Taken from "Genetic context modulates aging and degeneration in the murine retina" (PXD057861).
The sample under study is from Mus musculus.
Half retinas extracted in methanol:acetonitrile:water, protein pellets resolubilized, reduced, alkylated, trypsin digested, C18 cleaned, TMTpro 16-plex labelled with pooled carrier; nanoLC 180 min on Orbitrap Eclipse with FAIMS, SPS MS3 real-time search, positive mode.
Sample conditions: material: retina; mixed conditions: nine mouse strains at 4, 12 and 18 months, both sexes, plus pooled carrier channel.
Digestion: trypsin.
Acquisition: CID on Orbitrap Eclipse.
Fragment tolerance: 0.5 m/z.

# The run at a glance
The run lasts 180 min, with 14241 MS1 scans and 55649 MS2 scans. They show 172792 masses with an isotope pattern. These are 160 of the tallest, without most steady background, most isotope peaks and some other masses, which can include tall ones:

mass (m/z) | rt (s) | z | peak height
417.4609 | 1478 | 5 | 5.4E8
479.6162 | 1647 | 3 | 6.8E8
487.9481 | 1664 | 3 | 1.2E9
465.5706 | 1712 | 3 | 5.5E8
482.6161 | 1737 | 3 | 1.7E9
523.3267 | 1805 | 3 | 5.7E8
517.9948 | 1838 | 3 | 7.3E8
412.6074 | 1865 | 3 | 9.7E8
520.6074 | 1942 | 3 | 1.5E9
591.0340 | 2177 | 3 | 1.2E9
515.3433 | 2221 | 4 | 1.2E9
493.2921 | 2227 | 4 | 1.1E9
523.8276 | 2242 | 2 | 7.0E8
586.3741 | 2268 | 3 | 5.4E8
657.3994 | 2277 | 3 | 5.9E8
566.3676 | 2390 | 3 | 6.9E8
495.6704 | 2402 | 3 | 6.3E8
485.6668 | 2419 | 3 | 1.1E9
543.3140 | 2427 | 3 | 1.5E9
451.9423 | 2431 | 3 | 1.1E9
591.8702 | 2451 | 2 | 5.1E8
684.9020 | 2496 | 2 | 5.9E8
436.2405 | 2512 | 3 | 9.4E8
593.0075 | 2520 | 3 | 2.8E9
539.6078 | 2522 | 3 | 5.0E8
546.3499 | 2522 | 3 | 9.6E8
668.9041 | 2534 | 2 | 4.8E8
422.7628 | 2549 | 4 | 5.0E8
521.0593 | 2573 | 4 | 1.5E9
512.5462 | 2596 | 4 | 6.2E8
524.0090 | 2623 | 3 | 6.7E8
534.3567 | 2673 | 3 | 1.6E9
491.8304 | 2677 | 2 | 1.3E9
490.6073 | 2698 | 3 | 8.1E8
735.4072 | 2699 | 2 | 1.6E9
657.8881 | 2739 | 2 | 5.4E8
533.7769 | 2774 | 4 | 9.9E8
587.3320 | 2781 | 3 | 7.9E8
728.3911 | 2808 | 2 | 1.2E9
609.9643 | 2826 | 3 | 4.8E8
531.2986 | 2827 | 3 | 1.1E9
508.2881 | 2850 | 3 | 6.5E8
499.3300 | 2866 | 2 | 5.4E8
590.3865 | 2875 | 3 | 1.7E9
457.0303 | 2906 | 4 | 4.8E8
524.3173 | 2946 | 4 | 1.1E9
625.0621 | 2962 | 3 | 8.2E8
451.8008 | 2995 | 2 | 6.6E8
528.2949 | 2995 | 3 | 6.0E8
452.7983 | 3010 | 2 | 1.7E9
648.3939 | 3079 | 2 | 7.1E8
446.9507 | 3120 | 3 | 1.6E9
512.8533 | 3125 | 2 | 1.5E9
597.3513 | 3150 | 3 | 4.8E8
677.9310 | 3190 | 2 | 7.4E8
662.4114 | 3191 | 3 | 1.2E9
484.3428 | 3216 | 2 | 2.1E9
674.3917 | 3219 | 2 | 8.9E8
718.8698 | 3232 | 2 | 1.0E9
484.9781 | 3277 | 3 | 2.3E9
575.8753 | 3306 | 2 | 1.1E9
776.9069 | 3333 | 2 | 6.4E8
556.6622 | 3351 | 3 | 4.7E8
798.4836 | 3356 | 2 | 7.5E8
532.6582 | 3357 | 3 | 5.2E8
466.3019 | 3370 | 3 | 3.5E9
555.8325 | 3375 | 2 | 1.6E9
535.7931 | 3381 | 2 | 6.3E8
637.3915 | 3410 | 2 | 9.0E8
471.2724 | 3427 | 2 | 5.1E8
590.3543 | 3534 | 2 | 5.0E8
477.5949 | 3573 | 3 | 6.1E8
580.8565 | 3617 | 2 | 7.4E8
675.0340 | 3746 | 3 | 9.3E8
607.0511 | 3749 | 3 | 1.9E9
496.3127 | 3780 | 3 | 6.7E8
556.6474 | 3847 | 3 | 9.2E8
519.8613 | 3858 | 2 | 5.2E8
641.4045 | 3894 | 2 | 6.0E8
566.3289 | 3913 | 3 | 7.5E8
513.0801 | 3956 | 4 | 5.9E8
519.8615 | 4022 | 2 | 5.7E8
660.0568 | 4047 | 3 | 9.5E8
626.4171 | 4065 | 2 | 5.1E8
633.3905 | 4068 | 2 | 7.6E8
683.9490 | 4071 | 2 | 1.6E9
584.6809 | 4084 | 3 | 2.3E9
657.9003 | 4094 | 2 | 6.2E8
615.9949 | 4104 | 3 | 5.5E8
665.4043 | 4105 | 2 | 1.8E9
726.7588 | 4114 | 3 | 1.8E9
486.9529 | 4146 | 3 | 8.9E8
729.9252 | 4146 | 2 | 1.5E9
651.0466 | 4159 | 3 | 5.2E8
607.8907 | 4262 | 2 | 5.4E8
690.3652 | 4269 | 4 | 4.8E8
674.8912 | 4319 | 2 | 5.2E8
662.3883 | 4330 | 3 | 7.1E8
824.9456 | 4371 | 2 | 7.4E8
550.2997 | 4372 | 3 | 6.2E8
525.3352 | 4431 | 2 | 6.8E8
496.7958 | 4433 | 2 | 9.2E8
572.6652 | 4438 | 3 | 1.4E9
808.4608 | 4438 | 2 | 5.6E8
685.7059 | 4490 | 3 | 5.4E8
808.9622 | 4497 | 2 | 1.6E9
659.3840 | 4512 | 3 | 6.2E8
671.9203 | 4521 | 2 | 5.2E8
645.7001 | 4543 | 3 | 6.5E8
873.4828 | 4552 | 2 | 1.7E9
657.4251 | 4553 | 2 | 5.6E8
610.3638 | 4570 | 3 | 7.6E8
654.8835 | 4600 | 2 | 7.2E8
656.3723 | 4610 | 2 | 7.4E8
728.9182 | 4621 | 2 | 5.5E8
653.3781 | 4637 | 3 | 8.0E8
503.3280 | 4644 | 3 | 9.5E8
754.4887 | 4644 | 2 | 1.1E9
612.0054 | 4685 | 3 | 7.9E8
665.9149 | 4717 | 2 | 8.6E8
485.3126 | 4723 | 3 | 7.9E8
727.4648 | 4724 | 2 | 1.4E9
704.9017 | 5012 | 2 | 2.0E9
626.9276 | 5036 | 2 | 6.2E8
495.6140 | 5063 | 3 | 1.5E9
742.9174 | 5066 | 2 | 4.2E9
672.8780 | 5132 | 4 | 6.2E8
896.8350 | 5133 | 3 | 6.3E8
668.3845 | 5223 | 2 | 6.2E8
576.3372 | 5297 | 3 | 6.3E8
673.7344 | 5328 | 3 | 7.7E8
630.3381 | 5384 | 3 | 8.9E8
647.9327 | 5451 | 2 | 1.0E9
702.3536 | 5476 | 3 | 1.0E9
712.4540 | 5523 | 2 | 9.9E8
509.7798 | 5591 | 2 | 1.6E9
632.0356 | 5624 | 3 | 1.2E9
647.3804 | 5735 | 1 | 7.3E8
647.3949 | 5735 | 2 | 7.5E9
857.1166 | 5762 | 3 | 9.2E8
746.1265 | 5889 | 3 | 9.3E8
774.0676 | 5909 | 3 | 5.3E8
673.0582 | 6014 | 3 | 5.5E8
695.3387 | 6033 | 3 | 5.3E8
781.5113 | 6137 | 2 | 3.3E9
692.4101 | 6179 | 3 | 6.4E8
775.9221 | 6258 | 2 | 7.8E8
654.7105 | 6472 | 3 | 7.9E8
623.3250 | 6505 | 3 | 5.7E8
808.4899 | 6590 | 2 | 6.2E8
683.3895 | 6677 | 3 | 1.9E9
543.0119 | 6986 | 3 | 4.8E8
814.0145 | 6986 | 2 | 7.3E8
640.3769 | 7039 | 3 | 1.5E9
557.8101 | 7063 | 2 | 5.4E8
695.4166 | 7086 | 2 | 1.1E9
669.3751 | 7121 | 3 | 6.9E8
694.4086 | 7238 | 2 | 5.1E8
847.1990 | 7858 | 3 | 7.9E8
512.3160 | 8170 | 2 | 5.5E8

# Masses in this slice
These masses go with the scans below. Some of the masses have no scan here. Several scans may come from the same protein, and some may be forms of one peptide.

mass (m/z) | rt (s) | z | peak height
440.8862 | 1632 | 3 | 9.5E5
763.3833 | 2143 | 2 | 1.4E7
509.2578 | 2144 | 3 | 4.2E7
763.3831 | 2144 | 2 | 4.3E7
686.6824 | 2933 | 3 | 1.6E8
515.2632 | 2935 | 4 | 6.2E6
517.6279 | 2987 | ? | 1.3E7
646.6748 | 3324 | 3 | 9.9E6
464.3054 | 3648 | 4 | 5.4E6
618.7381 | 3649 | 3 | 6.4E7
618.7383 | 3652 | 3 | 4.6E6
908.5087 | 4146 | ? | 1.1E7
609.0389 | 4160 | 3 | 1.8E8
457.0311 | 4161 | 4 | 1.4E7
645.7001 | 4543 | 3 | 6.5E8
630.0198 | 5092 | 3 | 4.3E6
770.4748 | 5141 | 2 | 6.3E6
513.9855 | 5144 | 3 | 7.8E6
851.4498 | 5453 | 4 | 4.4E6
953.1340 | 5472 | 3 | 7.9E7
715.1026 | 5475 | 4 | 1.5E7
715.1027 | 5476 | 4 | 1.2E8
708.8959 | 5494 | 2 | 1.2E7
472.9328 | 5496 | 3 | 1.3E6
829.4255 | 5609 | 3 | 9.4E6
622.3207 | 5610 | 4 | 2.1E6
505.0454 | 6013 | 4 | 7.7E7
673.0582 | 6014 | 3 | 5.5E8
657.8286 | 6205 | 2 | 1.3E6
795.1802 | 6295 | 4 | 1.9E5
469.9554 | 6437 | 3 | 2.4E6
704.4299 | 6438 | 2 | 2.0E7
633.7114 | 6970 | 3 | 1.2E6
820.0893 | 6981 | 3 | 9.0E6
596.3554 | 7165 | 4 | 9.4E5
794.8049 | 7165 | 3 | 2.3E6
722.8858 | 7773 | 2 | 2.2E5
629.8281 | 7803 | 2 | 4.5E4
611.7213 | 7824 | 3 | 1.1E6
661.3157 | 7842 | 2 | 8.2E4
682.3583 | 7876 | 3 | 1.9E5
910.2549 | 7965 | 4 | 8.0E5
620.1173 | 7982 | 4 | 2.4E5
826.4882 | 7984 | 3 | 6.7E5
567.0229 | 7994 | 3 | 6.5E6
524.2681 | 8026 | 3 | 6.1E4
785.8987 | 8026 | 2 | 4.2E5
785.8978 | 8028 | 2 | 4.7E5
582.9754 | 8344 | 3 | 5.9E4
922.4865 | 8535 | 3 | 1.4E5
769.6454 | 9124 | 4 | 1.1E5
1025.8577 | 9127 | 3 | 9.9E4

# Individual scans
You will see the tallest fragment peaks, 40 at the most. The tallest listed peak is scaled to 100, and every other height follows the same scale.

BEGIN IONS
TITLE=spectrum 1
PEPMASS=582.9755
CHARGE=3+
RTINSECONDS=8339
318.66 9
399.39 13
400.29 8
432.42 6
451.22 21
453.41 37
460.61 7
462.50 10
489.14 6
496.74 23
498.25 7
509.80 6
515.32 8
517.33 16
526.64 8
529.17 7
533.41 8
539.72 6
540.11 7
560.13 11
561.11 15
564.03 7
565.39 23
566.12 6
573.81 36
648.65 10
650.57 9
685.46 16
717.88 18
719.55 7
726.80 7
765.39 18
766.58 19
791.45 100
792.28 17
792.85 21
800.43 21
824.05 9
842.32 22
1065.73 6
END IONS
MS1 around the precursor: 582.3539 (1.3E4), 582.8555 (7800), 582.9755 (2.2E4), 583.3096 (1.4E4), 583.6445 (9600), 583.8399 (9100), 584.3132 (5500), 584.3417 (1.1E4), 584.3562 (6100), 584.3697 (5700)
Ion assignments: 842.32 y7, 565.39 b2, 453.41 b6 2+, 496.74 b7 2+, 685.46 b10 2+, 800.43 b12 2+, 791.45 b12-H2O 2+, 650.57 a3
Hits: {"(+304.21)-LFIGGLSFETTEE": "fairly confident, 90%"}

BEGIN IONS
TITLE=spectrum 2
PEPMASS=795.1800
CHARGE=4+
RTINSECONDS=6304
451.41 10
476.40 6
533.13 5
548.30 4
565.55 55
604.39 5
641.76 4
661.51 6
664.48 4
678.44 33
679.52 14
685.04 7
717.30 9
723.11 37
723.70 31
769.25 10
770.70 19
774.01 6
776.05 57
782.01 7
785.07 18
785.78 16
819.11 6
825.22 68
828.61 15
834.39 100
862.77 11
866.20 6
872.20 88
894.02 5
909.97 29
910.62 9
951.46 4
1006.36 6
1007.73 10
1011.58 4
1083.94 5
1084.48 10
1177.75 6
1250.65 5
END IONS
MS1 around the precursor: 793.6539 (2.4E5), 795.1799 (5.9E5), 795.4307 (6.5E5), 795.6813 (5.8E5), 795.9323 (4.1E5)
Ion assignments: 451.41 y1, 565.55 y2, 678.44 y3, 825.22 y4, 1011.58 y5, 604.39 b3, 951.46 b6, 785.78 b11 2+, 1084.48 b16 2+, 723.11 b16 3+, 785.07 b17 3+, 1250.65 b18 2+, 834.39 b18 3+, 909.97 b20 3+, 548.30 y2-NH3, 661.51 y3-NH3, 717.30 b4 or b10 2+, 679.52 y3 13C
Hits: {"(+304.21)-GIELAYLQQLHSQHEDWFINK(+304.21)": "confident, 99%"}

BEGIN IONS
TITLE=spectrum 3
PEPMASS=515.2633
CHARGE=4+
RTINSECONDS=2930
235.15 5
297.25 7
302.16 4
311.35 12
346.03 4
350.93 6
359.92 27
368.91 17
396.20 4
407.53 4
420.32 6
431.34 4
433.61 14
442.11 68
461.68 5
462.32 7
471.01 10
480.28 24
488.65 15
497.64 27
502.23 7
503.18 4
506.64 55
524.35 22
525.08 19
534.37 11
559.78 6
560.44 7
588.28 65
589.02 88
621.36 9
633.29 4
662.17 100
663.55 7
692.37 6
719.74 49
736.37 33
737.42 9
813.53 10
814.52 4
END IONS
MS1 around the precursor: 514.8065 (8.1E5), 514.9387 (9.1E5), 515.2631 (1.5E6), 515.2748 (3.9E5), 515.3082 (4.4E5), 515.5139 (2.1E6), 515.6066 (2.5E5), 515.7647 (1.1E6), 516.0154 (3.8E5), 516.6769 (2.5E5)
Ion assignments: 813.53 y7, 524.35 y9 2+, 559.78 y10 2+, 662.17 y12 2+, 719.74 y13 2+, 480.28 y13 3+, 420.32 b1, 534.37 b2, 621.36 b3, 311.35 b3 2+, 736.37 b4, 368.91 b4 2+, 588.28 y11 2+ or y5, 737.42 b4 13C, 814.52 y7 13C
Hits: {"(+304.21)-DNSDFGAPHPQVQSVR": "confident, 99%"}

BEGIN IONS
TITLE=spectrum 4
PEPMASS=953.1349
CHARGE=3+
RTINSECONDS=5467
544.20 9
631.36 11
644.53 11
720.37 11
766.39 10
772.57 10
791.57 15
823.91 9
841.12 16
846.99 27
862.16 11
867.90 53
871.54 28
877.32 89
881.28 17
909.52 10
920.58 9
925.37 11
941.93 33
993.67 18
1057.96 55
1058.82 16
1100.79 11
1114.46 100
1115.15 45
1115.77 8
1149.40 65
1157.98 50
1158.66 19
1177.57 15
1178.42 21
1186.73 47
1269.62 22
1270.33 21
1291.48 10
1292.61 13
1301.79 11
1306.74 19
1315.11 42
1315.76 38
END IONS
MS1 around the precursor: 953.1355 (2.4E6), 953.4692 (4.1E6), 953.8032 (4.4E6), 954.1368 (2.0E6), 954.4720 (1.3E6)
Ion assignments: 544.20 y5, 631.36 y6, 1291.48 y12, 841.12 y15 2+, 644.53 b3, 791.57 b4, 920.58 b5, 881.28 b12 2+, 1057.96 b15 2+, 1114.46 b16 2+, 1157.98 b17 2+, 1315.11 b20 2+, 909.52 b21 3+
Hits: {"(+304.21)-IIIFEQENFQGHSHELSGPC(+57.02)PN": "fairly confident, 90%"}

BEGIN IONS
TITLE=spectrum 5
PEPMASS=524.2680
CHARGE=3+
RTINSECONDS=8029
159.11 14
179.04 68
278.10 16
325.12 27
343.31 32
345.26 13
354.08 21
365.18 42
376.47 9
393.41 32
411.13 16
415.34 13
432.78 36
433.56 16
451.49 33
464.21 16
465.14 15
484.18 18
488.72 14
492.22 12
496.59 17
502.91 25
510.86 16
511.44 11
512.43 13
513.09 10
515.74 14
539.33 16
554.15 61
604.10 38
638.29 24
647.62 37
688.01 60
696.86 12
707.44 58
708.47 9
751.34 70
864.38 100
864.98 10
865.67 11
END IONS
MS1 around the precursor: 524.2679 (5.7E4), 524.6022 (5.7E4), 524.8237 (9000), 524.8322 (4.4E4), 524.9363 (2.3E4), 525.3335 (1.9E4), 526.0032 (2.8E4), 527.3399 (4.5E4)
Ion assignments: 179.04 y1, 278.10 y2, 365.18 y3, 464.21 y4, 707.44 y6, 539.33 b2, 751.34 b4, 864.38 b5, 432.78 b5 2+, 554.15 b7 2+, 604.10 b8 2+, 647.62 b9 2+, 696.86 b10 2+, 638.29 b9-H2O 2+, 688.01 b10-H2O 2+, 159.11 imm W, 708.47 y6 13C
Hits: {"(+304.21)-FSPDLWGVSVC(+57.02)": "confident, 99%"}

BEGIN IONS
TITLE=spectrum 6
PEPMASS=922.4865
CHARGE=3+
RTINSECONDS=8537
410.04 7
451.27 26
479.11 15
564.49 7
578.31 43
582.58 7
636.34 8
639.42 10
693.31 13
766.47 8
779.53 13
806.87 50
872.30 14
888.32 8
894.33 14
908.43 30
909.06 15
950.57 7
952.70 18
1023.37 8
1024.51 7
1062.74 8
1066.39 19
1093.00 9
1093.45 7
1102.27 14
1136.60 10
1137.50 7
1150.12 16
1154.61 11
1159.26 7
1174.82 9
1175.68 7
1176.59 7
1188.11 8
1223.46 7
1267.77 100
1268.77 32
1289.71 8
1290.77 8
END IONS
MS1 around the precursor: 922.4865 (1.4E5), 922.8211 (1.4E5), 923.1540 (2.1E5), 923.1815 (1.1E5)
Ion assignments: 636.34 y5, 693.31 y6, 1023.37 y9, 1136.60 y10, 1174.82 b8, 1289.71 b9, 872.30 b14 2+, 806.87 b13-H2O 2+, 578.31 a3, 1137.50 y10 13C, 1175.68 b8 13C
Hits: {"(+304.21)-VDSLQTLLDGPSVLVC(+57.02)AGNEAFR": "fairly confident, 90%"}

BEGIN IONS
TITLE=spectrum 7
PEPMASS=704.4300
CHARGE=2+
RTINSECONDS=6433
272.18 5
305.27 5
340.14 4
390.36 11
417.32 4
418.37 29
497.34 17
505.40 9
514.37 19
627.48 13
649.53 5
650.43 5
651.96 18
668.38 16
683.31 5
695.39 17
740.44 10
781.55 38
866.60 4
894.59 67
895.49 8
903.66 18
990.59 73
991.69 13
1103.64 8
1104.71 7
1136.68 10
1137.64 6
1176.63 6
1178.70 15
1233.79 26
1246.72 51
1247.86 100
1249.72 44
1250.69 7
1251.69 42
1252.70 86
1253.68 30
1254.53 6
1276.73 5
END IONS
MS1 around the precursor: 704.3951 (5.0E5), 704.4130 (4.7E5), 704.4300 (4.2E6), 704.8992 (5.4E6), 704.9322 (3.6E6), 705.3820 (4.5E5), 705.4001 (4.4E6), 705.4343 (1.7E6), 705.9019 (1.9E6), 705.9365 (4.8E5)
Ion assignments: 417.32 y3, 514.37 y4, 627.48 y5, 740.44 y6, 903.66 y7, 990.59 y8, 418.37 b1, 505.40 b2, 668.38 b3, 781.55 b4, 894.59 b5, 991.69 b6, 1233.79 b8, 497.34 y4-NH3, 305.27 y5-H2O 2+, 390.36 a1, 866.60 a5, 695.39 parent-H2O 2+, 895.49 b5 13C
Hits: {"(+304.21)-LSYILPLER": "confident, 99%"}

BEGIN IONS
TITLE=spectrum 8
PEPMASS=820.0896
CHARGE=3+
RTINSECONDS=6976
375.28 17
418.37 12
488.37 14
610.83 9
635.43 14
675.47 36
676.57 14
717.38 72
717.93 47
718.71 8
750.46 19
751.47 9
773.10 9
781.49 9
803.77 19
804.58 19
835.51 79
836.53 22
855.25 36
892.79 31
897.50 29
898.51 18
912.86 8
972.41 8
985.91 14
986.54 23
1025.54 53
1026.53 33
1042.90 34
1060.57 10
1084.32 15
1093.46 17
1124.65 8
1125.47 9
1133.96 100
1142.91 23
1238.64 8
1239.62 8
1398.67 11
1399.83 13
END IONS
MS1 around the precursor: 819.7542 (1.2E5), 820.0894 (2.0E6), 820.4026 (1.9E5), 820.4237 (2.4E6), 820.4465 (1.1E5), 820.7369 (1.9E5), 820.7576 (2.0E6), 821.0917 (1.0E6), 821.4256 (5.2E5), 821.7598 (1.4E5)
Ion assignments: 375.28 y3, 488.37 y4, 635.43 y5, 750.46 y6, 897.50 y7, 1025.54 y8, 1124.65 y9, 1238.64 y10, 1398.67 y11, 892.79 y14 2+, 418.37 b1, 675.47 b4, 835.51 b5, 1060.57 b7, 717.38 b10 2+, 781.49 b11 2+, 855.25 b12 2+, 912.86 b13 2+, 985.91 b14 2+, 1042.90 b15 2+, 1093.46 b16 2+, 1142.91 b17 2+, 1084.32 b16-H2O 2+, 610.83 y10-H2O 2+ or b8 2+, 676.57 b4 13C, 751.47 y6 13C, 836.53 b5 13C, 898.51 y7 13C, 1026.53 y8 13C, 1239.62 y10 13C
Hits: {"(+304.21)-LTGVC(+57.02)PQC(+57.02)NVQFDFLTVR": "confident, 99%"}

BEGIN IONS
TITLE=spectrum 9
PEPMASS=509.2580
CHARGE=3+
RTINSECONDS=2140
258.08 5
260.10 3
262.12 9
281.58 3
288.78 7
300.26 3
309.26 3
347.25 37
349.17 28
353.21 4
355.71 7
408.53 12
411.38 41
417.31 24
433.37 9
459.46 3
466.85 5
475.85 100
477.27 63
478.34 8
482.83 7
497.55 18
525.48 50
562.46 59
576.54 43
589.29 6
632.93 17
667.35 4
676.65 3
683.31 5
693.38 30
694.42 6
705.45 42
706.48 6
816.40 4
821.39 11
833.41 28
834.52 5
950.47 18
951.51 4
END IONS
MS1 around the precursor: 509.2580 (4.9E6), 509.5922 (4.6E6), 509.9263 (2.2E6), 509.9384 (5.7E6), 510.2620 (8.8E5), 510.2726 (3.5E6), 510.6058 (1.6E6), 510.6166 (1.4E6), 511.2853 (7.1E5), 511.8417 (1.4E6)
Ion assignments: 262.12 y2, 349.17 y3, 477.27 y4, 288.78 y5 2+, 705.45 y6, 353.21 y6 2+, 833.41 y7, 417.31 y7 2+, 482.83 y8 2+, 433.37 b1, 562.46 b2, 693.38 b3, 347.25 b3 2+, 821.39 b4, 411.38 b4 2+, 950.47 b5, 475.85 b5 2+, 525.48 b6 2+, 589.29 b7 2+, 632.93 b8 2+, 816.40 y7-NH3, 466.85 b5-H2O 2+, 667.35 b9-H2O 2+, 478.34 y4 13C, 694.42 b3 13C, 706.48 y6 13C, 834.52 y7 13C, 951.51 b5 13C
Hits: {"(+304.21)-QEMQEVQSSR": "confident, 99%"}

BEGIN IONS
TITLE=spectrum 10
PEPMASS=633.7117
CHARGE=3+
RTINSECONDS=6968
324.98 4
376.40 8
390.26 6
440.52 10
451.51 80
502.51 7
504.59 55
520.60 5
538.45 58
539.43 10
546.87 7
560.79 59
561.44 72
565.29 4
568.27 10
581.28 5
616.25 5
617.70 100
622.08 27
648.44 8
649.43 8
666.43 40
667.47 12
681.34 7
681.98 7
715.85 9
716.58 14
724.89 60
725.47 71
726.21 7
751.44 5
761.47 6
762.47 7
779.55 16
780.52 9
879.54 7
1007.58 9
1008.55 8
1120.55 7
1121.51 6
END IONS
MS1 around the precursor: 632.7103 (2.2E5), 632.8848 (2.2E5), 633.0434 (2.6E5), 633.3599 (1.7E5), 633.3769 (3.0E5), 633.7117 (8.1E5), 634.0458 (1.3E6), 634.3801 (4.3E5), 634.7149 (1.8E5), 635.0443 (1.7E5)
Ion assignments: 451.51 y1, 538.45 y2, 666.43 y3, 779.55 y4, 390.26 y4 2+, 376.40 b1, 751.44 b4, 879.54 b5, 440.52 b5 2+, 1007.58 b6, 504.59 b6 2+, 1120.55 b7, 560.79 b7 2+, 617.70 b8 2+, 724.89 b10 2+, 648.44 y3-H2O, 649.43 y3-NH3, 761.47 y4-H2O, 715.85 b10-H2O 2+, 539.43 y2 13C, 667.47 y3 13C, 780.52 y4 13C, 1121.51 b7 13C
Hits: {"(+304.21)-AFDLQQILQSK(+304.21)": "confident, 99%"}

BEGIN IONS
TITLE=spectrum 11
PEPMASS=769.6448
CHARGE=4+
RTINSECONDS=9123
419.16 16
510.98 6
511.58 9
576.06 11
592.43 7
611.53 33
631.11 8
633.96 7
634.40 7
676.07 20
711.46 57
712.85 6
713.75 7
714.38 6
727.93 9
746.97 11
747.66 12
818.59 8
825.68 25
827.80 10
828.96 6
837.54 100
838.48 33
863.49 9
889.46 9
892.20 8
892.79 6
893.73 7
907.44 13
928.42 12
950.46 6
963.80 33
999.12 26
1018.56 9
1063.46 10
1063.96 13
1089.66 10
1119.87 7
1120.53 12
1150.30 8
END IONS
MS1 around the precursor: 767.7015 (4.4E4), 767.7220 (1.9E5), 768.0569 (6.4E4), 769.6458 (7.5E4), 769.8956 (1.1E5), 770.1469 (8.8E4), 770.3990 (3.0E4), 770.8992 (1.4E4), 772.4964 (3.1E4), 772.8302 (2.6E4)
Ion assignments: 611.53 y5, 837.54 y7, 419.16 y7 2+, 950.46 y8, 713.75 y12 2+, 827.80 y14 2+, 863.49 y15 2+, 928.42 y16 2+, 634.40 b3, 892.20 b5, 1150.30 b7, 711.46 b10 2+, 825.68 b12 2+, 999.12 b15 2+, 1063.96 b16 2+, 1119.87 b17 2+, 576.06 y10 2+ or b7 2+, 963.80 y17 2+ or b14 2+, 838.48 y7 13C
Hits: {"(+304.21)-EAEEEEEAEAVEYLAELPEPLLLR": "fairly confident, 90%"}

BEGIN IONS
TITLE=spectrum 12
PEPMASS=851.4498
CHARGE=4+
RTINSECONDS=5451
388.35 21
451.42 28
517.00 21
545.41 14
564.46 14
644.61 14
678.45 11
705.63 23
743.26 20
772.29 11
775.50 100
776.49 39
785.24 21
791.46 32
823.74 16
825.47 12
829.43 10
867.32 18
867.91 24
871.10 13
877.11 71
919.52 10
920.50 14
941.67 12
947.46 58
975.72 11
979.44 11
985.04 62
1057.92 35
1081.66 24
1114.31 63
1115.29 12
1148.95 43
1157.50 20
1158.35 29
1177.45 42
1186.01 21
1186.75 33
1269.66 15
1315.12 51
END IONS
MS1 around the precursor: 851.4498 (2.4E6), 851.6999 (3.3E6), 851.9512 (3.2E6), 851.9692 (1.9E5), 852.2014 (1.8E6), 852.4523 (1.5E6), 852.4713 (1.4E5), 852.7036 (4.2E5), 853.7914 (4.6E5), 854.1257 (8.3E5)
Compared with scan 4, this peptide measures about 545.39 Da heavier. Recurring here: that scan's b3, b4, b5, b15 2+, b16 2+, b17 2+ and b20 2+.
Ion assignments: 451.42 y1, 564.46 y2, 678.45 y3, 775.50 y4, 388.35 y4 2+, 517.00 y6 2+, 545.41 y7 2+, 644.61 b3, 791.46 b4, 920.50 b5, 1057.92 b15 2+, 705.63 b15 3+, 1114.31 b16 2+, 1157.50 b17 2+, 772.29 b17 3+, 1186.01 b18 2+, 823.74 b19 3+, 1315.12 b20 2+, 877.11 b20 3+, 947.46 b22 3+, 985.04 b23 3+, 776.49 y4 13C
Hits: {"(+304.21)-IIIFEQENFQGHSHELSGPC(+57.02)PNLK(+304.21)": "confident, 99%"}

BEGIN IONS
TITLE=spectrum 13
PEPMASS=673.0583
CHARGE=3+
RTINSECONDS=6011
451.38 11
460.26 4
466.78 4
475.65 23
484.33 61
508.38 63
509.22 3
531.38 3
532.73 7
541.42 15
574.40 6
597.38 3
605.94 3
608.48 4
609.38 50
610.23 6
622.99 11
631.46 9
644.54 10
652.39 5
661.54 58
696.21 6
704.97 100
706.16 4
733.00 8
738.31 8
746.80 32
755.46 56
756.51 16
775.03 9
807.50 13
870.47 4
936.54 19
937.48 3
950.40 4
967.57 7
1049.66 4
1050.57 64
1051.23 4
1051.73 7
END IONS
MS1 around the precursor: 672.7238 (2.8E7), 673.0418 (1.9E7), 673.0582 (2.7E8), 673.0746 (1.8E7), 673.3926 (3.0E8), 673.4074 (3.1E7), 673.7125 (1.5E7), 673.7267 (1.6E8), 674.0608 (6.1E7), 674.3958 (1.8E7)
Ion assignments: 451.38 y1, 508.38 y2, 609.38 y3, 756.51 y4, 870.47 y5, 967.57 y6, 484.33 y6 2+, 541.42 y7 2+, 605.94 y8 2+, 531.38 b2, 644.54 b3, 807.50 b4, 936.54 b5, 1050.57 b6, 574.40 b7 2+, 631.46 b8 2+, 704.97 b9 2+, 755.46 b10 2+, 775.03 b11-H2O 2+, 509.22 y2 13C, 610.23 y3 13C, 937.48 b5 13C
Hits: {"(+304.21)-IILYENPNFTGK(+304.21)": "confident, 99%"}

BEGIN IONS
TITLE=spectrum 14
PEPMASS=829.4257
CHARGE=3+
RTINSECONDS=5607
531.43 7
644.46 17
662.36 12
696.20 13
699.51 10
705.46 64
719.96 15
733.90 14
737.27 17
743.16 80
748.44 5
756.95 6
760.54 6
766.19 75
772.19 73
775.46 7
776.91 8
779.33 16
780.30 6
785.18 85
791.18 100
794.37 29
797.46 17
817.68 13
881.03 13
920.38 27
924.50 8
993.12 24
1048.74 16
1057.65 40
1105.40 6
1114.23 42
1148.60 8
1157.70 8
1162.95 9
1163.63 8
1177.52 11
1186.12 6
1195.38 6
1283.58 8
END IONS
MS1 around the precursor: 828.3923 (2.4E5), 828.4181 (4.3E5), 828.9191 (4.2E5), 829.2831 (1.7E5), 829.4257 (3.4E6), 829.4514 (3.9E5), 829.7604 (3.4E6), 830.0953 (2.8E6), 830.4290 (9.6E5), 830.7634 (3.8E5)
Compared with scan 4, the neutral mass is about 371.13 Da lighter. Shared peaks include scan 4's b3, b12 2+, b15 2+, b16 2+ and b17 2+. Shifted by that mass: that scan's y12 to 920.38 (y9 here).
Ion assignments: 920.38 y9, 1195.38 y11, 531.43 b2, 644.46 b3, 881.03 b12 2+, 924.50 b13 2+, 993.12 b14 2+, 662.36 b14 3+, 1057.65 b15 2+, 705.46 b15 3+, 1114.23 b16 2+, 743.16 b16 3+, 1157.70 b17 2+, 772.19 b17 3+, 1186.12 b18 2+, 791.18 b18 3+, 1148.60 b17-H2O 2+, 719.96 y13 2+ or b9 2+, 1048.74 b6 or b15-H2O 2+
Hits: {"(+304.21)-IIIFEQENFQGHSHELSGP": "confident, 99%"}

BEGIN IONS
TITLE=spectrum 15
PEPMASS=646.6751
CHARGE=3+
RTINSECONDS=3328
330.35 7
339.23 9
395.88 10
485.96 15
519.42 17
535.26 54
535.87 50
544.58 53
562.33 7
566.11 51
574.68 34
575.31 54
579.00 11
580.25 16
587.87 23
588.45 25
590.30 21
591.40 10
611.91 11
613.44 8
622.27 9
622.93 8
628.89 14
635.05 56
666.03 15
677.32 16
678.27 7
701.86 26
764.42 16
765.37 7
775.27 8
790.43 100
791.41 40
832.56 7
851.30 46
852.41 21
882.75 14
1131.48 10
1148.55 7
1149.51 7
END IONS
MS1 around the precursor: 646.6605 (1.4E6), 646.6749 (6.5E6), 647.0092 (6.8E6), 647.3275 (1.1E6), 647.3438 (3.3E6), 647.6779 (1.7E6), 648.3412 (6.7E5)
Ion assignments: 519.42 y4, 590.30 y5, 764.42 y7, 851.30 y8, 1148.55 y11, 574.68 y11 2+, 580.25 b3, 790.43 b5, 395.88 b5 2+, 544.58 b8 2+, 587.87 b9 2+, 775.27 b13 2+, 882.75 b15 2+, 1131.48 y11-NH3, 562.33 b3-H2O, 535.26 b8-H2O 2+, 579.00 b9-H2O 2+, 666.03 b11-H2O 2+, 339.23 y6 2+ or b4 2+, 622.27 y12-H2O 2+ or b10-H2O 2+, 677.32 y6 or b4, 591.40 y5 13C, 765.37 y7 13C, 791.41 b5 13C, 852.41 y8 13C
Hits: {"(+304.21)-SSTPLPTVSSSAENTR": "confident, 99%"}

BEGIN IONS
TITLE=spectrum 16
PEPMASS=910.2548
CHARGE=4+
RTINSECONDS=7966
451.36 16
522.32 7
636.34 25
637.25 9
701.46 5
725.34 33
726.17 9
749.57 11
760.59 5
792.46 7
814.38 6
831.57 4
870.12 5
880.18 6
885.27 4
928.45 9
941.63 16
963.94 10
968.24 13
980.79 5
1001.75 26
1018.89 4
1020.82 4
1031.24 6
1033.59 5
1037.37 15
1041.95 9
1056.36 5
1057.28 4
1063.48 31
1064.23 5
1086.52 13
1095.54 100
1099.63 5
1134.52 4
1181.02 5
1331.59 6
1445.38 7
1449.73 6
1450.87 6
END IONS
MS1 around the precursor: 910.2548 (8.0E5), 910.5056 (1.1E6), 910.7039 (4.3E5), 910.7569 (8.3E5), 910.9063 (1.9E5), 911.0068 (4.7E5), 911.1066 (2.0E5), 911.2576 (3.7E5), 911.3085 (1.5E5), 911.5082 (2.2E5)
Ion assignments: 451.36 y1, 522.32 y2, 636.34 y3, 749.57 y4, 1449.73 y10, 725.34 y10 2+, 941.63 y11 2+, 1041.95 y13 2+, 1037.37 y24 3+, 1095.54 b19 2+, 1445.38 b25 2+, 1086.52 b19-NH3 2+ or b19-H2O 2+, 637.25 y3 13C, 1450.87 y10 13C
Hits: {"ELASQPDVDGFLVGGASLK(+304.21)PEFVDIINAK(+304.21)": "fairly confident, 90%"}

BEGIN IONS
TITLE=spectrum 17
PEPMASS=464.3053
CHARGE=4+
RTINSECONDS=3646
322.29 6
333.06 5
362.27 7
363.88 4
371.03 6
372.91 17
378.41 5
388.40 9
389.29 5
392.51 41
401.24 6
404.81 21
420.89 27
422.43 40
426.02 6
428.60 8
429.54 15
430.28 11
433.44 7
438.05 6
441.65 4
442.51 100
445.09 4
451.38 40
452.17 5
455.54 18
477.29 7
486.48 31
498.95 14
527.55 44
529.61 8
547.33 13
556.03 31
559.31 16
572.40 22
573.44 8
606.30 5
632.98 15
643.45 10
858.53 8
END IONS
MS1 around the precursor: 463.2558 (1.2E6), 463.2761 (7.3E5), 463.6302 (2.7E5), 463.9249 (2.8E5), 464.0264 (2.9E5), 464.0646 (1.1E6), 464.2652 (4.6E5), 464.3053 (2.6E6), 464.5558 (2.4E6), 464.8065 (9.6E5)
Ion assignments: 451.38 y1, 442.51 y2 2+, 498.95 y3 2+, 527.55 y4 2+, 556.03 y5 2+, 404.81 y6 3+, 428.60 y7 3+, 362.27 b1, 572.40 b3, 643.45 b4, 372.91 b5 2+, 401.24 b6 2+, 858.53 b7, 486.48 b8 2+, 632.98 y7-H2O 2+, 363.88 b5-H2O 2+, 392.51 b6-H2O 2+, 420.89 b7-H2O 2+, 477.29 b8-H2O 2+, 573.44 b3 13C
Hits: {"(+304.21)-GPLATGGIK(+304.21)K(+304.21)": "confident, 99%"}

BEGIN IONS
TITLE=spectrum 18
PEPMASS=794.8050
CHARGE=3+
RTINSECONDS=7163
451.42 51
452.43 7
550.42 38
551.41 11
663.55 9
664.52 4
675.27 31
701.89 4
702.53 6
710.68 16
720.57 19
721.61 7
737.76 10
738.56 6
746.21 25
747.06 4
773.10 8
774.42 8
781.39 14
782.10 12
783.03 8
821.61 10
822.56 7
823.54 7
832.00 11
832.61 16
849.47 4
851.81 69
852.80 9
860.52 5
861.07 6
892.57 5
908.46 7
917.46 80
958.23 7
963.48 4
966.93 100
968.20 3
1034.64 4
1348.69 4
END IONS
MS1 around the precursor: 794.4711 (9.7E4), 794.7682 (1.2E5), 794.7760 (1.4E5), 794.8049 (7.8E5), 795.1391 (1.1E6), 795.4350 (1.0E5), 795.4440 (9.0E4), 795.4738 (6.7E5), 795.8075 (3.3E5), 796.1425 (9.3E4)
Ion assignments: 451.42 y1, 550.42 y2, 663.55 y3, 720.57 y4, 821.61 y5, 892.57 y6, 1034.64 y8, 849.47 b6, 1348.69 b12, 675.27 b12 2+, 710.68 b13 2+, 746.21 b14 2+, 781.39 b15 2+, 860.52 b17 2+, 917.46 b18 2+, 966.93 b19 2+, 851.81 b17-H2O 2+, 832.00 b16 2+ or y15-H2O 2+, 452.43 y1 13C, 551.41 y2 13C, 664.52 y3 13C, 721.61 y4 13C, 822.56 y5 13C
Hits: {"(+304.21)-LGGAVFSGAGNIAAATGLVK(+304.21)": "confident, 99%"}

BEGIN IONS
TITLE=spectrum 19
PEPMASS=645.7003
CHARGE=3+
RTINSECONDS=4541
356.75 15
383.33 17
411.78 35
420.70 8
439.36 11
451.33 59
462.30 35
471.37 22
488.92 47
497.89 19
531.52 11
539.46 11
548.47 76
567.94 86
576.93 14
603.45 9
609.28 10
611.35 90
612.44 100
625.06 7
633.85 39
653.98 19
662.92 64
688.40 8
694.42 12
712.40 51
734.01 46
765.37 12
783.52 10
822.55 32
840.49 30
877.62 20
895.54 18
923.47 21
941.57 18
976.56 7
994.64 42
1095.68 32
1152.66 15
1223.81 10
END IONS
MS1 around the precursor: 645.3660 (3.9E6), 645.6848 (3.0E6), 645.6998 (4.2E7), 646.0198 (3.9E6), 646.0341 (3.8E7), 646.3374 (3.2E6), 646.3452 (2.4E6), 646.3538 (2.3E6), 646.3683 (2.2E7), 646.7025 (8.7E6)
Ion assignments: 451.33 y1, 611.35 y2, 712.40 y3, 356.75 y3 2+, 783.52 y4, 840.49 y5, 420.70 y5 2+, 941.57 y6, 471.37 y6 2+, 531.52 b2, 895.54 b6, 994.64 b7, 497.89 b7 2+, 1095.68 b8, 548.47 b8 2+, 1152.66 b9, 576.93 b9 2+, 1223.81 b10, 612.44 b10 2+, 662.92 b11 2+, 765.37 y4-H2O, 923.47 y6-H2O, 877.62 b6-H2O, 439.36 b6-H2O 2+, 976.56 b7-H2O, 488.92 b7-H2O 2+, 539.46 b8-H2O 2+, 567.94 b9-H2O 2+, 603.45 b10-H2O 2+, 653.98 b11-H2O 2+, 734.01 b12-H2O 2+, 694.42 b3 or y3-H2O
Hits: {"(+304.21)-IIYGGSVTGATC(+57.02)K(+304.21)": "confident, 99%"}

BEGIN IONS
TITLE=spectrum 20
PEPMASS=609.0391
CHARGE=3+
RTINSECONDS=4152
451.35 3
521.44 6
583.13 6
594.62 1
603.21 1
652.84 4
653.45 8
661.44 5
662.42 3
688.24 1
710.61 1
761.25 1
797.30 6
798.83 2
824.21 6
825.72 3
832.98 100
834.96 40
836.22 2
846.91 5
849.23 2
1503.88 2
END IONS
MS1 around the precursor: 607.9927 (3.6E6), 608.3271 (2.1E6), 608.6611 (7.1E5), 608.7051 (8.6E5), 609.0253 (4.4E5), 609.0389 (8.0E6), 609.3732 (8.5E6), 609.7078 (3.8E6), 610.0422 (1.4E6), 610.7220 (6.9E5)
Ion assignments: 451.35 y1, 661.44 y3, 652.84 y9 2+, 521.44 b2, 583.13 b8 2+, 662.42 y3 13C
Hits: {"(+304.21)-TDSLSSLRPIK(+304.21)": "fairly confident, 90%"}

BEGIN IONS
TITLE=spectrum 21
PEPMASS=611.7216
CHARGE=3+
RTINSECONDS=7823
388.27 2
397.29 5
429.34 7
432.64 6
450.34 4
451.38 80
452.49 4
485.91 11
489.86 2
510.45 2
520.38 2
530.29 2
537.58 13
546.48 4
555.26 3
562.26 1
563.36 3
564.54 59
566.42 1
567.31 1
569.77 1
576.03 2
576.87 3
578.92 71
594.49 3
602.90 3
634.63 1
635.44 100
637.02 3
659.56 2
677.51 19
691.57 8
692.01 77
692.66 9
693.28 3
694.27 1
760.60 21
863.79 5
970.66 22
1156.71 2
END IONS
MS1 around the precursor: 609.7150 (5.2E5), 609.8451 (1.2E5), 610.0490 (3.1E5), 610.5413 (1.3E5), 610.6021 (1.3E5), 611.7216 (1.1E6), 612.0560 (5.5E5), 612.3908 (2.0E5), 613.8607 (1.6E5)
Ion assignments: 451.38 y1, 564.54 y2, 677.51 y3, 863.79 y4, 432.64 y4 2+, 537.58 y6 2+, 760.60 b5, 429.34 b6 2+, 970.66 b7, 485.91 b7 2+, 1156.71 b8, 578.92 b8 2+, 635.44 b9 2+, 692.01 b10 2+, 546.48 y2-H2O, 452.49 y1 13C
Hits: {"(+304.21)-LVDGAPLWLLK(+304.21)": "confident, 99%"}

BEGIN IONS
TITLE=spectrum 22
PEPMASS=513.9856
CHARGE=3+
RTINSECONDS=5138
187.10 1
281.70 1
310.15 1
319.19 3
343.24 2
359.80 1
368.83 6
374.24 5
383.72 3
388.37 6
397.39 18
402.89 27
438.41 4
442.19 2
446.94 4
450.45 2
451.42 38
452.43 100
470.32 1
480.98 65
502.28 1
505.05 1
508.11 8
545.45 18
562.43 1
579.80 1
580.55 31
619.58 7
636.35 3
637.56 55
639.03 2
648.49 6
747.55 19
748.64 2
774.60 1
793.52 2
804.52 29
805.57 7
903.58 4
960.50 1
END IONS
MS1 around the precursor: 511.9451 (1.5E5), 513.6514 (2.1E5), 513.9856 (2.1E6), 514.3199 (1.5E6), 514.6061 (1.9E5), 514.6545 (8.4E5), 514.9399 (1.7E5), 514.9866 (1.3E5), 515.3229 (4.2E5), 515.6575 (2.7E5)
Ion assignments: 451.42 y1, 580.55 y2, 637.56 y3, 319.19 y3 2+, 368.83 y4 2+, 793.52 y5, 397.39 y5 2+, 446.94 y6 2+, 648.49 b3, 747.55 b4, 374.24 b4 2+, 804.52 b5, 402.89 b5 2+, 903.58 b6, 452.43 b6 2+, 480.98 b7 2+, 545.45 b8 2+, 619.58 y3-H2O, 388.37 y5-H2O 2+, 508.11 parent-H2O 3+, 748.64 b4 13C, 805.57 b5 13C
Hits: {"(+304.21)-VMIVGVGEK(+304.21)": "confident, 99%"}

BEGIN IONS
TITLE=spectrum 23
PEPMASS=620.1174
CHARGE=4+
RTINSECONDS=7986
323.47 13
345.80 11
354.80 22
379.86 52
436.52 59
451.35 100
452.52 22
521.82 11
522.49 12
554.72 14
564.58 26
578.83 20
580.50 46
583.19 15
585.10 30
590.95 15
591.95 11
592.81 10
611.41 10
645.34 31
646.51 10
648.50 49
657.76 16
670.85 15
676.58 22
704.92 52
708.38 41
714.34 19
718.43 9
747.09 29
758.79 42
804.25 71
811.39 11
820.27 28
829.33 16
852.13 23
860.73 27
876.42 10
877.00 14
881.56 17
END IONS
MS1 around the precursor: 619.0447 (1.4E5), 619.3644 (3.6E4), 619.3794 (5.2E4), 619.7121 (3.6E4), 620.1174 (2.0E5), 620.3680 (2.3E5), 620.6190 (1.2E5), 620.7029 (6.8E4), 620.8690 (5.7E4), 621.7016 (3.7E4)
Ion assignments: 451.35 y1, 580.50 y2, 708.38 y3, 354.80 y3 2+, 718.43 y10 2+, 747.09 y11 2+, 804.25 y12 2+, 860.73 y13 2+, 645.34 b3, 657.76 b10 2+, 714.34 b11 2+, 829.33 b13 2+, 648.50 b10-H2O 2+, 704.92 b11-H2O 2+, 452.52 y1 13C, 646.51 b3 13C
Hits: {"(+304.21)-VQLLLNGGDVLETLQEK(+304.21)": "confident, 99%"}

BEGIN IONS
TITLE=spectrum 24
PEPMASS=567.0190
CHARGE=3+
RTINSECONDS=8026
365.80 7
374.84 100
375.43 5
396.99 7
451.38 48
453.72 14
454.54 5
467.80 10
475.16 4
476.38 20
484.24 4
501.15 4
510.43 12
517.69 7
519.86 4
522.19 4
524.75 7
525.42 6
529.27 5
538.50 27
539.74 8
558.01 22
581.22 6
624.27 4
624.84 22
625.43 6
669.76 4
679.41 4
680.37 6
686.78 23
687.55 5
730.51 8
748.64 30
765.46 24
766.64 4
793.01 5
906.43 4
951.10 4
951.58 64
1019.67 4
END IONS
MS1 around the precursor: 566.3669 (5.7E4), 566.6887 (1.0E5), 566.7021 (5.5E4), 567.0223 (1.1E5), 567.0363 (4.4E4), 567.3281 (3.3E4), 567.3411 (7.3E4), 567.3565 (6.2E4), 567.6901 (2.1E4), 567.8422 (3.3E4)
Ion assignments: 451.38 y1, 538.50 y2, 748.64 y4, 374.84 y4 2+, 467.80 y5 2+, 765.46 b4, 951.58 b5, 476.38 b5 2+, 624.84 b8 2+, 766.64 b4 13C
Hits: {"(+304.21)-IFSLWPLSK(+304.21)": "confident, 98%"}

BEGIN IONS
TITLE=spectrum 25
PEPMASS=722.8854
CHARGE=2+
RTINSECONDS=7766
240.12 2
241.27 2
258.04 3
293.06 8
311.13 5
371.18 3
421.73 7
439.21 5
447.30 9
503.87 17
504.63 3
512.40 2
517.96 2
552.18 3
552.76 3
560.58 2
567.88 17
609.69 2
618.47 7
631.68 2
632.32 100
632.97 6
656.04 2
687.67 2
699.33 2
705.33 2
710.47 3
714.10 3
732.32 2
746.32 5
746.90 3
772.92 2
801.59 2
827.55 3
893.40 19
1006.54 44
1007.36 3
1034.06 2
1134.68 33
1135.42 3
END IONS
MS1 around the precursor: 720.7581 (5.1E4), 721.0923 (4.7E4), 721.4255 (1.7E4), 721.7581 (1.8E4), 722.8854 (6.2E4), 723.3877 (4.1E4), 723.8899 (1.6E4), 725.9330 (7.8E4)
Ion assignments: 311.13 y2, 439.21 y3, 552.18 y4, 699.33 y5, 827.55 y6, 618.47 b3, 746.32 b4, 893.40 b5, 1006.54 b6, 1134.68 b7, 293.06 y2-H2O, 714.10 parent-H2O 2+, 1007.36 b6 13C
Hits: {"(+304.21)-ALEQFLQEY": "confident, 99%"}

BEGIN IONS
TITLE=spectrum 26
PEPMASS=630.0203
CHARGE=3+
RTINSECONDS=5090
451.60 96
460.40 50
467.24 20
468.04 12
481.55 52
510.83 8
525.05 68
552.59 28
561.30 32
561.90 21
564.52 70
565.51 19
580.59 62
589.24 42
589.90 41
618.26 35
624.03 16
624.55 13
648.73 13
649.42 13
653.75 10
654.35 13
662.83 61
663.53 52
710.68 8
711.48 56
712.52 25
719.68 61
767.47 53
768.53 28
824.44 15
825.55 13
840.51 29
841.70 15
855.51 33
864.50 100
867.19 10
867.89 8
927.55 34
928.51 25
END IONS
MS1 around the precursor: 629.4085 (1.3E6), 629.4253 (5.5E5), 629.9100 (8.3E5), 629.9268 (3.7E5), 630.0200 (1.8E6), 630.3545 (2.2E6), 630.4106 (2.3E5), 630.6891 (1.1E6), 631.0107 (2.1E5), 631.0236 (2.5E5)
Ion assignments: 564.52 y2, 711.48 y3, 840.51 y4, 927.55 y5, 561.30 y7 2+, 767.47 b4, 824.44 b5, 481.55 b6 2+, 525.05 b7 2+, 589.24 b8 2+, 719.68 b10 2+, 662.83 b9 2+ or y9 2+, 624.03 parent-H2O 3+, 565.51 y2 13C, 712.52 y3 13C, 768.53 b4 13C, 841.70 y4 13C, 928.51 y5 13C
Hits: {"(+304.21)-LFSDGHSEFLK(+304.21)": "confident, 99%"}

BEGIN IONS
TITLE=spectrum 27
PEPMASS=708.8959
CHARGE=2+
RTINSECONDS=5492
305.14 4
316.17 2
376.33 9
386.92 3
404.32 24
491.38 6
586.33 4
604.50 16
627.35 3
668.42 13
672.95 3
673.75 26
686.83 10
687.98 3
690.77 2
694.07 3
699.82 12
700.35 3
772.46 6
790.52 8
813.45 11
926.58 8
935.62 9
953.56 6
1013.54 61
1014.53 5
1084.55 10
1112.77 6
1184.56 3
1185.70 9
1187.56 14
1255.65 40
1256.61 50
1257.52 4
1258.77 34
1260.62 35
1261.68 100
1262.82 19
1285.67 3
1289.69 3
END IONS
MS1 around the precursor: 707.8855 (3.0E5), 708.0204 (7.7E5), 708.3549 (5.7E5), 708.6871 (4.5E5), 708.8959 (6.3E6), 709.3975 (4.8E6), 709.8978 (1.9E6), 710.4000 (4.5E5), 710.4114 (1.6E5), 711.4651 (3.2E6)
Ion assignments: 627.35 y5, 813.45 y7, 926.58 y8, 1013.54 y9, 404.32 b1, 491.38 b2, 604.50 b3, 790.52 b5, 953.56 b6, 1084.55 b7, 1185.70 b8, 316.17 y3-NH3, 305.14 y5-H2O 2+, 586.33 b3-H2O, 772.46 b5-H2O, 935.62 b6-H2O, 376.33 a1, 699.82 parent-H2O 2+, 1014.53 y9 13C
Hits: {"(+304.21)-VSLVSYMTGR": "confident, 99%"}

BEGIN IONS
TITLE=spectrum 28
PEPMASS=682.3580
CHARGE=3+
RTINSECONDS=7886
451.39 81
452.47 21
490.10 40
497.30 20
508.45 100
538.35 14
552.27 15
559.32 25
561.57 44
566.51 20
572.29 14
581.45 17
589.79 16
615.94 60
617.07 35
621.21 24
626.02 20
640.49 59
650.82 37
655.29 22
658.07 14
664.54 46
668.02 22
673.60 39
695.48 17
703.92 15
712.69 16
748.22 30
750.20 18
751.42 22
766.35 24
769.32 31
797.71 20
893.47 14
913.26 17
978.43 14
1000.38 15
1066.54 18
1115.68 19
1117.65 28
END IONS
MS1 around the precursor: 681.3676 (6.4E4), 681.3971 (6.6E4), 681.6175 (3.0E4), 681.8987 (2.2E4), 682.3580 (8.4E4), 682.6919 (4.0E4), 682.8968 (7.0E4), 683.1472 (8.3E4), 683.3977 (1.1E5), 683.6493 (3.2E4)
Ion assignments: no assignments
Hits: no reliable match

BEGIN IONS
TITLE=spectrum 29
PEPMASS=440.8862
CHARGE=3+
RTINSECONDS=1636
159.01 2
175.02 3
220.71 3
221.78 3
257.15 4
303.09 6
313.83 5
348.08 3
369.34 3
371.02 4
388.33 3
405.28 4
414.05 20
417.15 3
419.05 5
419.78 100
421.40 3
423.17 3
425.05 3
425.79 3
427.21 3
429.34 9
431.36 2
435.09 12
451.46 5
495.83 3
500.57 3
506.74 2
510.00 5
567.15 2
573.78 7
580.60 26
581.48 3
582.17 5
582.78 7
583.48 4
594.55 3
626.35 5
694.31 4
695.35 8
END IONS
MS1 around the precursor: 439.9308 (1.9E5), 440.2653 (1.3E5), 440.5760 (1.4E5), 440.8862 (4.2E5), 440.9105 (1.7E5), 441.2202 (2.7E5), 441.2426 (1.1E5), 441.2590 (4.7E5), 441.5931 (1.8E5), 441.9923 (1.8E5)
Ion assignments: 175.02 y1, 303.09 y2, 626.35 y4, 419.78 b1, 567.15 b2, 695.35 b3, 573.78 b6 2+, 435.09 parent-H2O 3+, 159.01 imm W
Hits: {"(+304.21)-DM(+15.99)QWHQR": "confident, 99%"}

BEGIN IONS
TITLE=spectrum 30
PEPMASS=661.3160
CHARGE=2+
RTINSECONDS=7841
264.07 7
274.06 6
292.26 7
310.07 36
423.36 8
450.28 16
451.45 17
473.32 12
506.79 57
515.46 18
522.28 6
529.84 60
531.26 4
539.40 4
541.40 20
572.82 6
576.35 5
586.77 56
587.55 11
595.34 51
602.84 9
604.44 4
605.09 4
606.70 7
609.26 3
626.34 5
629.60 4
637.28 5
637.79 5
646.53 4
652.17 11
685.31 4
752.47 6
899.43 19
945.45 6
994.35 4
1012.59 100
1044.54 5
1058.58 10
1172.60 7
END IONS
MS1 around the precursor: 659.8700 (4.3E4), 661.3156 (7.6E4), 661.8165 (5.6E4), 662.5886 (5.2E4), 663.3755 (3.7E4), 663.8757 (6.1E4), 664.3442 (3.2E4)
Ion assignments: 310.07 y2, 423.36 y3, 685.31 y5, 637.28 b3, 752.47 b4, 899.43 b5, 1012.59 b6, 1172.60 b7, 473.32 b2-NH3, 609.26 a3, 652.17 parent-H2O 2+
Hits: {"(+304.21)-QGFDFLC(+57.02)M": "confident, 99%"}

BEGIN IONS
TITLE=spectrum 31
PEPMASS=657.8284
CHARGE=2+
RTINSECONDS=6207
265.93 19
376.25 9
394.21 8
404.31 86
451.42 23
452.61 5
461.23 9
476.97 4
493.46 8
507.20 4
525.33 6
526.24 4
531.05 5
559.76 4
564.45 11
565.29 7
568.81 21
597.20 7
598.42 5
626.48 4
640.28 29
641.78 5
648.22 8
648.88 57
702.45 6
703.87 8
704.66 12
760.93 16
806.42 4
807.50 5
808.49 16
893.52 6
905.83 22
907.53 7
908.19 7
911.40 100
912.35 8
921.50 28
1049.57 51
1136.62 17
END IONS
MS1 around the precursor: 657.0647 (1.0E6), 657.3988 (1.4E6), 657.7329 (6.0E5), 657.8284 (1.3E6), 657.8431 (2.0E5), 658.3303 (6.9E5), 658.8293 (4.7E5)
Ion assignments: 265.93 y2, 394.21 y3, 507.20 y4, 911.40 y7, 404.31 b1, 808.49 b4, 921.50 b5, 1049.57 b6, 1136.62 b7, 376.25 a1, 648.88 parent-H2O 2+, 912.35 y7 13C
Hits: {"(+304.21)-VPFC(+57.02)LQSC(+57.02)": "confident, 99%"}

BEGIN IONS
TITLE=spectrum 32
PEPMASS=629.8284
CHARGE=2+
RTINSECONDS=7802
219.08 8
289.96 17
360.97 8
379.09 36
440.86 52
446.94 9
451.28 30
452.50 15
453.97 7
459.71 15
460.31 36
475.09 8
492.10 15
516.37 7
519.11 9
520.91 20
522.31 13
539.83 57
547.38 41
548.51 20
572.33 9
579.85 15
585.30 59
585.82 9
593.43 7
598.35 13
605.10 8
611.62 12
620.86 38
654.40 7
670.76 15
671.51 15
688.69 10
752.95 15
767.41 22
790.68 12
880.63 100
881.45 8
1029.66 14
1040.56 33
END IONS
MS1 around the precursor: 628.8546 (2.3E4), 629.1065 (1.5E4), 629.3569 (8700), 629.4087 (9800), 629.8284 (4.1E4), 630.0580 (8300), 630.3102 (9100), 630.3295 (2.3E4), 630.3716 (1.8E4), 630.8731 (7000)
Ion assignments: 219.08 y2, 379.09 y3, 492.10 y4, 605.10 y5, 654.40 b3, 767.41 b4, 880.63 b5, 1040.56 b6, 620.86 parent-H2O 2+, 881.45 b5 13C
Hits: {"(+304.21)-FMALIC(+57.02)EA": "confident, 99%"}

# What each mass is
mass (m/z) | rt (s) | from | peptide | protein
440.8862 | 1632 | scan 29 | (+304.21)-DM(+15.99)QWHQR | Crybb2
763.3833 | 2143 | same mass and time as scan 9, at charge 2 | (+304.21)-QEMQEVQSSR | Hnrnpa2b1
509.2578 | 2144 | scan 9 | (+304.21)-QEMQEVQSSR | Hnrnpa2b1
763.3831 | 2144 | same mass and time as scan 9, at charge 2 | (+304.21)-QEMQEVQSSR | Hnrnpa2b1
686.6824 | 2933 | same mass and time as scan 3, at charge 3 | (+304.21)-DNSDFGAPHPQVQSVR | Crybb2
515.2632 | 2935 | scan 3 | (+304.21)-DNSDFGAPHPQVQSVR | Crybb2
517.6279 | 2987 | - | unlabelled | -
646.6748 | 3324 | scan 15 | (+304.21)-SSTPLPTVSSSAENTR | Tmpo
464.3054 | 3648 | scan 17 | (+304.21)-GPLATGGIK(+304.21)K(+304.21) | Tma7
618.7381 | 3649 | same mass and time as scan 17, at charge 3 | (+304.21)-GPLATGGIK(+304.21)K(+304.21) | Tma7
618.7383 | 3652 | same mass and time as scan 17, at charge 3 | (+304.21)-GPLATGGIK(+304.21)K(+304.21) | Tma7
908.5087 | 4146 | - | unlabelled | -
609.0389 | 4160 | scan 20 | (+304.21)-TDSLSSLRPIK(+304.21) | Crybb2
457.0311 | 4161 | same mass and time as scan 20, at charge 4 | (+304.21)-TDSLSSLRPIK(+304.21) | Crybb2
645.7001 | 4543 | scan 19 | (+304.21)-IIYGGSVTGATC(+57.02)K(+304.21) | Tpi1
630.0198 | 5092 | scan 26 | (+304.21)-LFSDGHSEFLK(+304.21) | Pdia3
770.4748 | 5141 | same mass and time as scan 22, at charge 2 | (+304.21)-VMIVGVGEK(+304.21) | Atp5f1c
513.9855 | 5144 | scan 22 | (+304.21)-VMIVGVGEK(+304.21) | Atp5f1c
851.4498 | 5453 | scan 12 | (+304.21)-IIIFEQENFQGHSHELSGPC(+57.02)PNLK(+304.21) | Crybb2
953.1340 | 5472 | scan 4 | (+304.21)-IIIFEQENFQGHSHELSGPC(+57.02)PN | Crybb2
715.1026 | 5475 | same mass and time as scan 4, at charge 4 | (+304.21)-IIIFEQENFQGHSHELSGPC(+57.02)PN | Crybb2
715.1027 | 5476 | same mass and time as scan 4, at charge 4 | (+304.21)-IIIFEQENFQGHSHELSGPC(+57.02)PN | Crybb2
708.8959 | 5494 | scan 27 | (+304.21)-VSLVSYMTGR | Abca8a
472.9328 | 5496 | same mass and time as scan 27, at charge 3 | (+304.21)-VSLVSYMTGR | Abca8a
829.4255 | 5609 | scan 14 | (+304.21)-IIIFEQENFQGHSHELSGP | Crybb2
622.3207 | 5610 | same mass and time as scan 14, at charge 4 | (+304.21)-IIIFEQENFQGHSHELSGP | Crybb2
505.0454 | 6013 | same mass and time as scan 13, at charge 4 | (+304.21)-IILYENPNFTGK(+304.21) | Crybb2
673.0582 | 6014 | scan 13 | (+304.21)-IILYENPNFTGK(+304.21) | Crybb2
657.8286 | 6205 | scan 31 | (+304.21)-VPFC(+57.02)LQSC(+57.02) | Gls
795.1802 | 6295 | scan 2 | (+304.21)-GIELAYLQQLHSQHEDWFINK(+304.21) | Dguok
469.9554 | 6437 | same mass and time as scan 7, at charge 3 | (+304.21)-LSYILPLER | Abca8a
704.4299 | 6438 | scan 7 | (+304.21)-LSYILPLER | Abca8a
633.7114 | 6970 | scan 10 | (+304.21)-AFDLQQILQSK(+304.21) | Rp1l1
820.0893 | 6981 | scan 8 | (+304.21)-LTGVC(+57.02)PQC(+57.02)NVQFDFLTVR | Abca8a
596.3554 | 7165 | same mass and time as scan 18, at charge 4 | (+304.21)-LGGAVFSGAGNIAAATGLVK(+304.21) | Sncb
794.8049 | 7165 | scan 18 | (+304.21)-LGGAVFSGAGNIAAATGLVK(+304.21) | Sncb
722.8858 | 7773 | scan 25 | (+304.21)-ALEQFLQEY | Pdia3
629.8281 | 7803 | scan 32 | (+304.21)-FMALIC(+57.02)EA | Coro1a
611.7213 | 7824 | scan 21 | (+304.21)-LVDGAPLWLLK(+304.21) | Fbxo2
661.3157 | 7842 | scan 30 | (+304.21)-QGFDFLC(+57.02)M | Prmt5
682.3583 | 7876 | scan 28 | unlabelled | -
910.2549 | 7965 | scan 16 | ELASQPDVDGFLVGGASLK(+304.21)PEFVDIINAK(+304.21) | Tpi1
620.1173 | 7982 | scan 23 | (+304.21)-VQLLLNGGDVLETLQEK(+304.21) | Gclc
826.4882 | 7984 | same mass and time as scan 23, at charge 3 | (+304.21)-VQLLLNGGDVLETLQEK(+304.21) | Gclc
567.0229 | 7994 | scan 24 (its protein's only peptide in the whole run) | (+304.21)-IFSLWPLSK(+304.21) | Casd1 (rests on one peptide)
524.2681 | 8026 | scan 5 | (+304.21)-FSPDLWGVSVC(+57.02) | Gls
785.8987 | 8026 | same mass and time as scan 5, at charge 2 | (+304.21)-FSPDLWGVSVC(+57.02) | Gls
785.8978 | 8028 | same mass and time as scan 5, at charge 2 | (+304.21)-FSPDLWGVSVC(+57.02) | Gls
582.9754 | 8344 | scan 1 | (+304.21)-LFIGGLSFETTEE | Hnrnpa2b1
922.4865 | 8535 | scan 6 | (+304.21)-VDSLQTLLDGPSVLVC(+57.02)AGNEAFR | Rp1l1
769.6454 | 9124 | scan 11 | (+304.21)-EAEEEEEAEAVEYLAELPEPLLLR | Fbxo2
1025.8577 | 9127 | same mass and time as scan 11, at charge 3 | (+304.21)-EAEEEEEAEAVEYLAELPEPLLLR | Fbxo2

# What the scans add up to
- Scans 1 and 9: 2 peptides of Heterogeneous nuclear ribonucleoproteins A2/B1 (Hnrnpa2b1, O88569). These scans cover residues 23-35 and 191-200 of its 353 residues.
- Scans 3, 4, 12, 13, 14, 20 and 29: 7 peptides of Beta-crystallin B2 (Crybb2, P62696). These scans cover residues 19-42, 91-101, 109-120, 173-188 and 192-198 of its 205 residues.
- Scans 5 and 31: 2 peptides of Glutaminase kidney isoform, mitochondrial (Gls, D3Z7P3). These scans cover residues 261-271 and 285-292 of its 674 residues.
- Scans 6 and 10: 2 peptides of Retinitis pigmentosa 1-like 1 protein (Rp1l1, Q8CGM2). These scans cover residues 212-234 and 1560-1570 of its 1859 residues.
- Scans 7, 8 and 27: 3 peptides of ABC-type organic anion transporter ABCA8A (Abca8a, Q8K442). These scans cover residues 93-102, 557-574 and 744-752 of its 1620 residues.
- Scans 11 and 21: 2 peptides of F-box only protein 2 (Fbxo2, Q80UW2). These scans cover residues 38-61 and 85-95 of its 297 residues.
- Scans 16 and 19: 2 peptides of Triosephosphate isomerase (Tpi1, P17751). These scans cover residues 207-248 of its 249 residues.
- Scans 25 and 26: 2 peptides of Protein disulfide-isomerase A3 (Pdia3, P27773). These scans cover residues 163-173 and 348-356 of its 505 residues.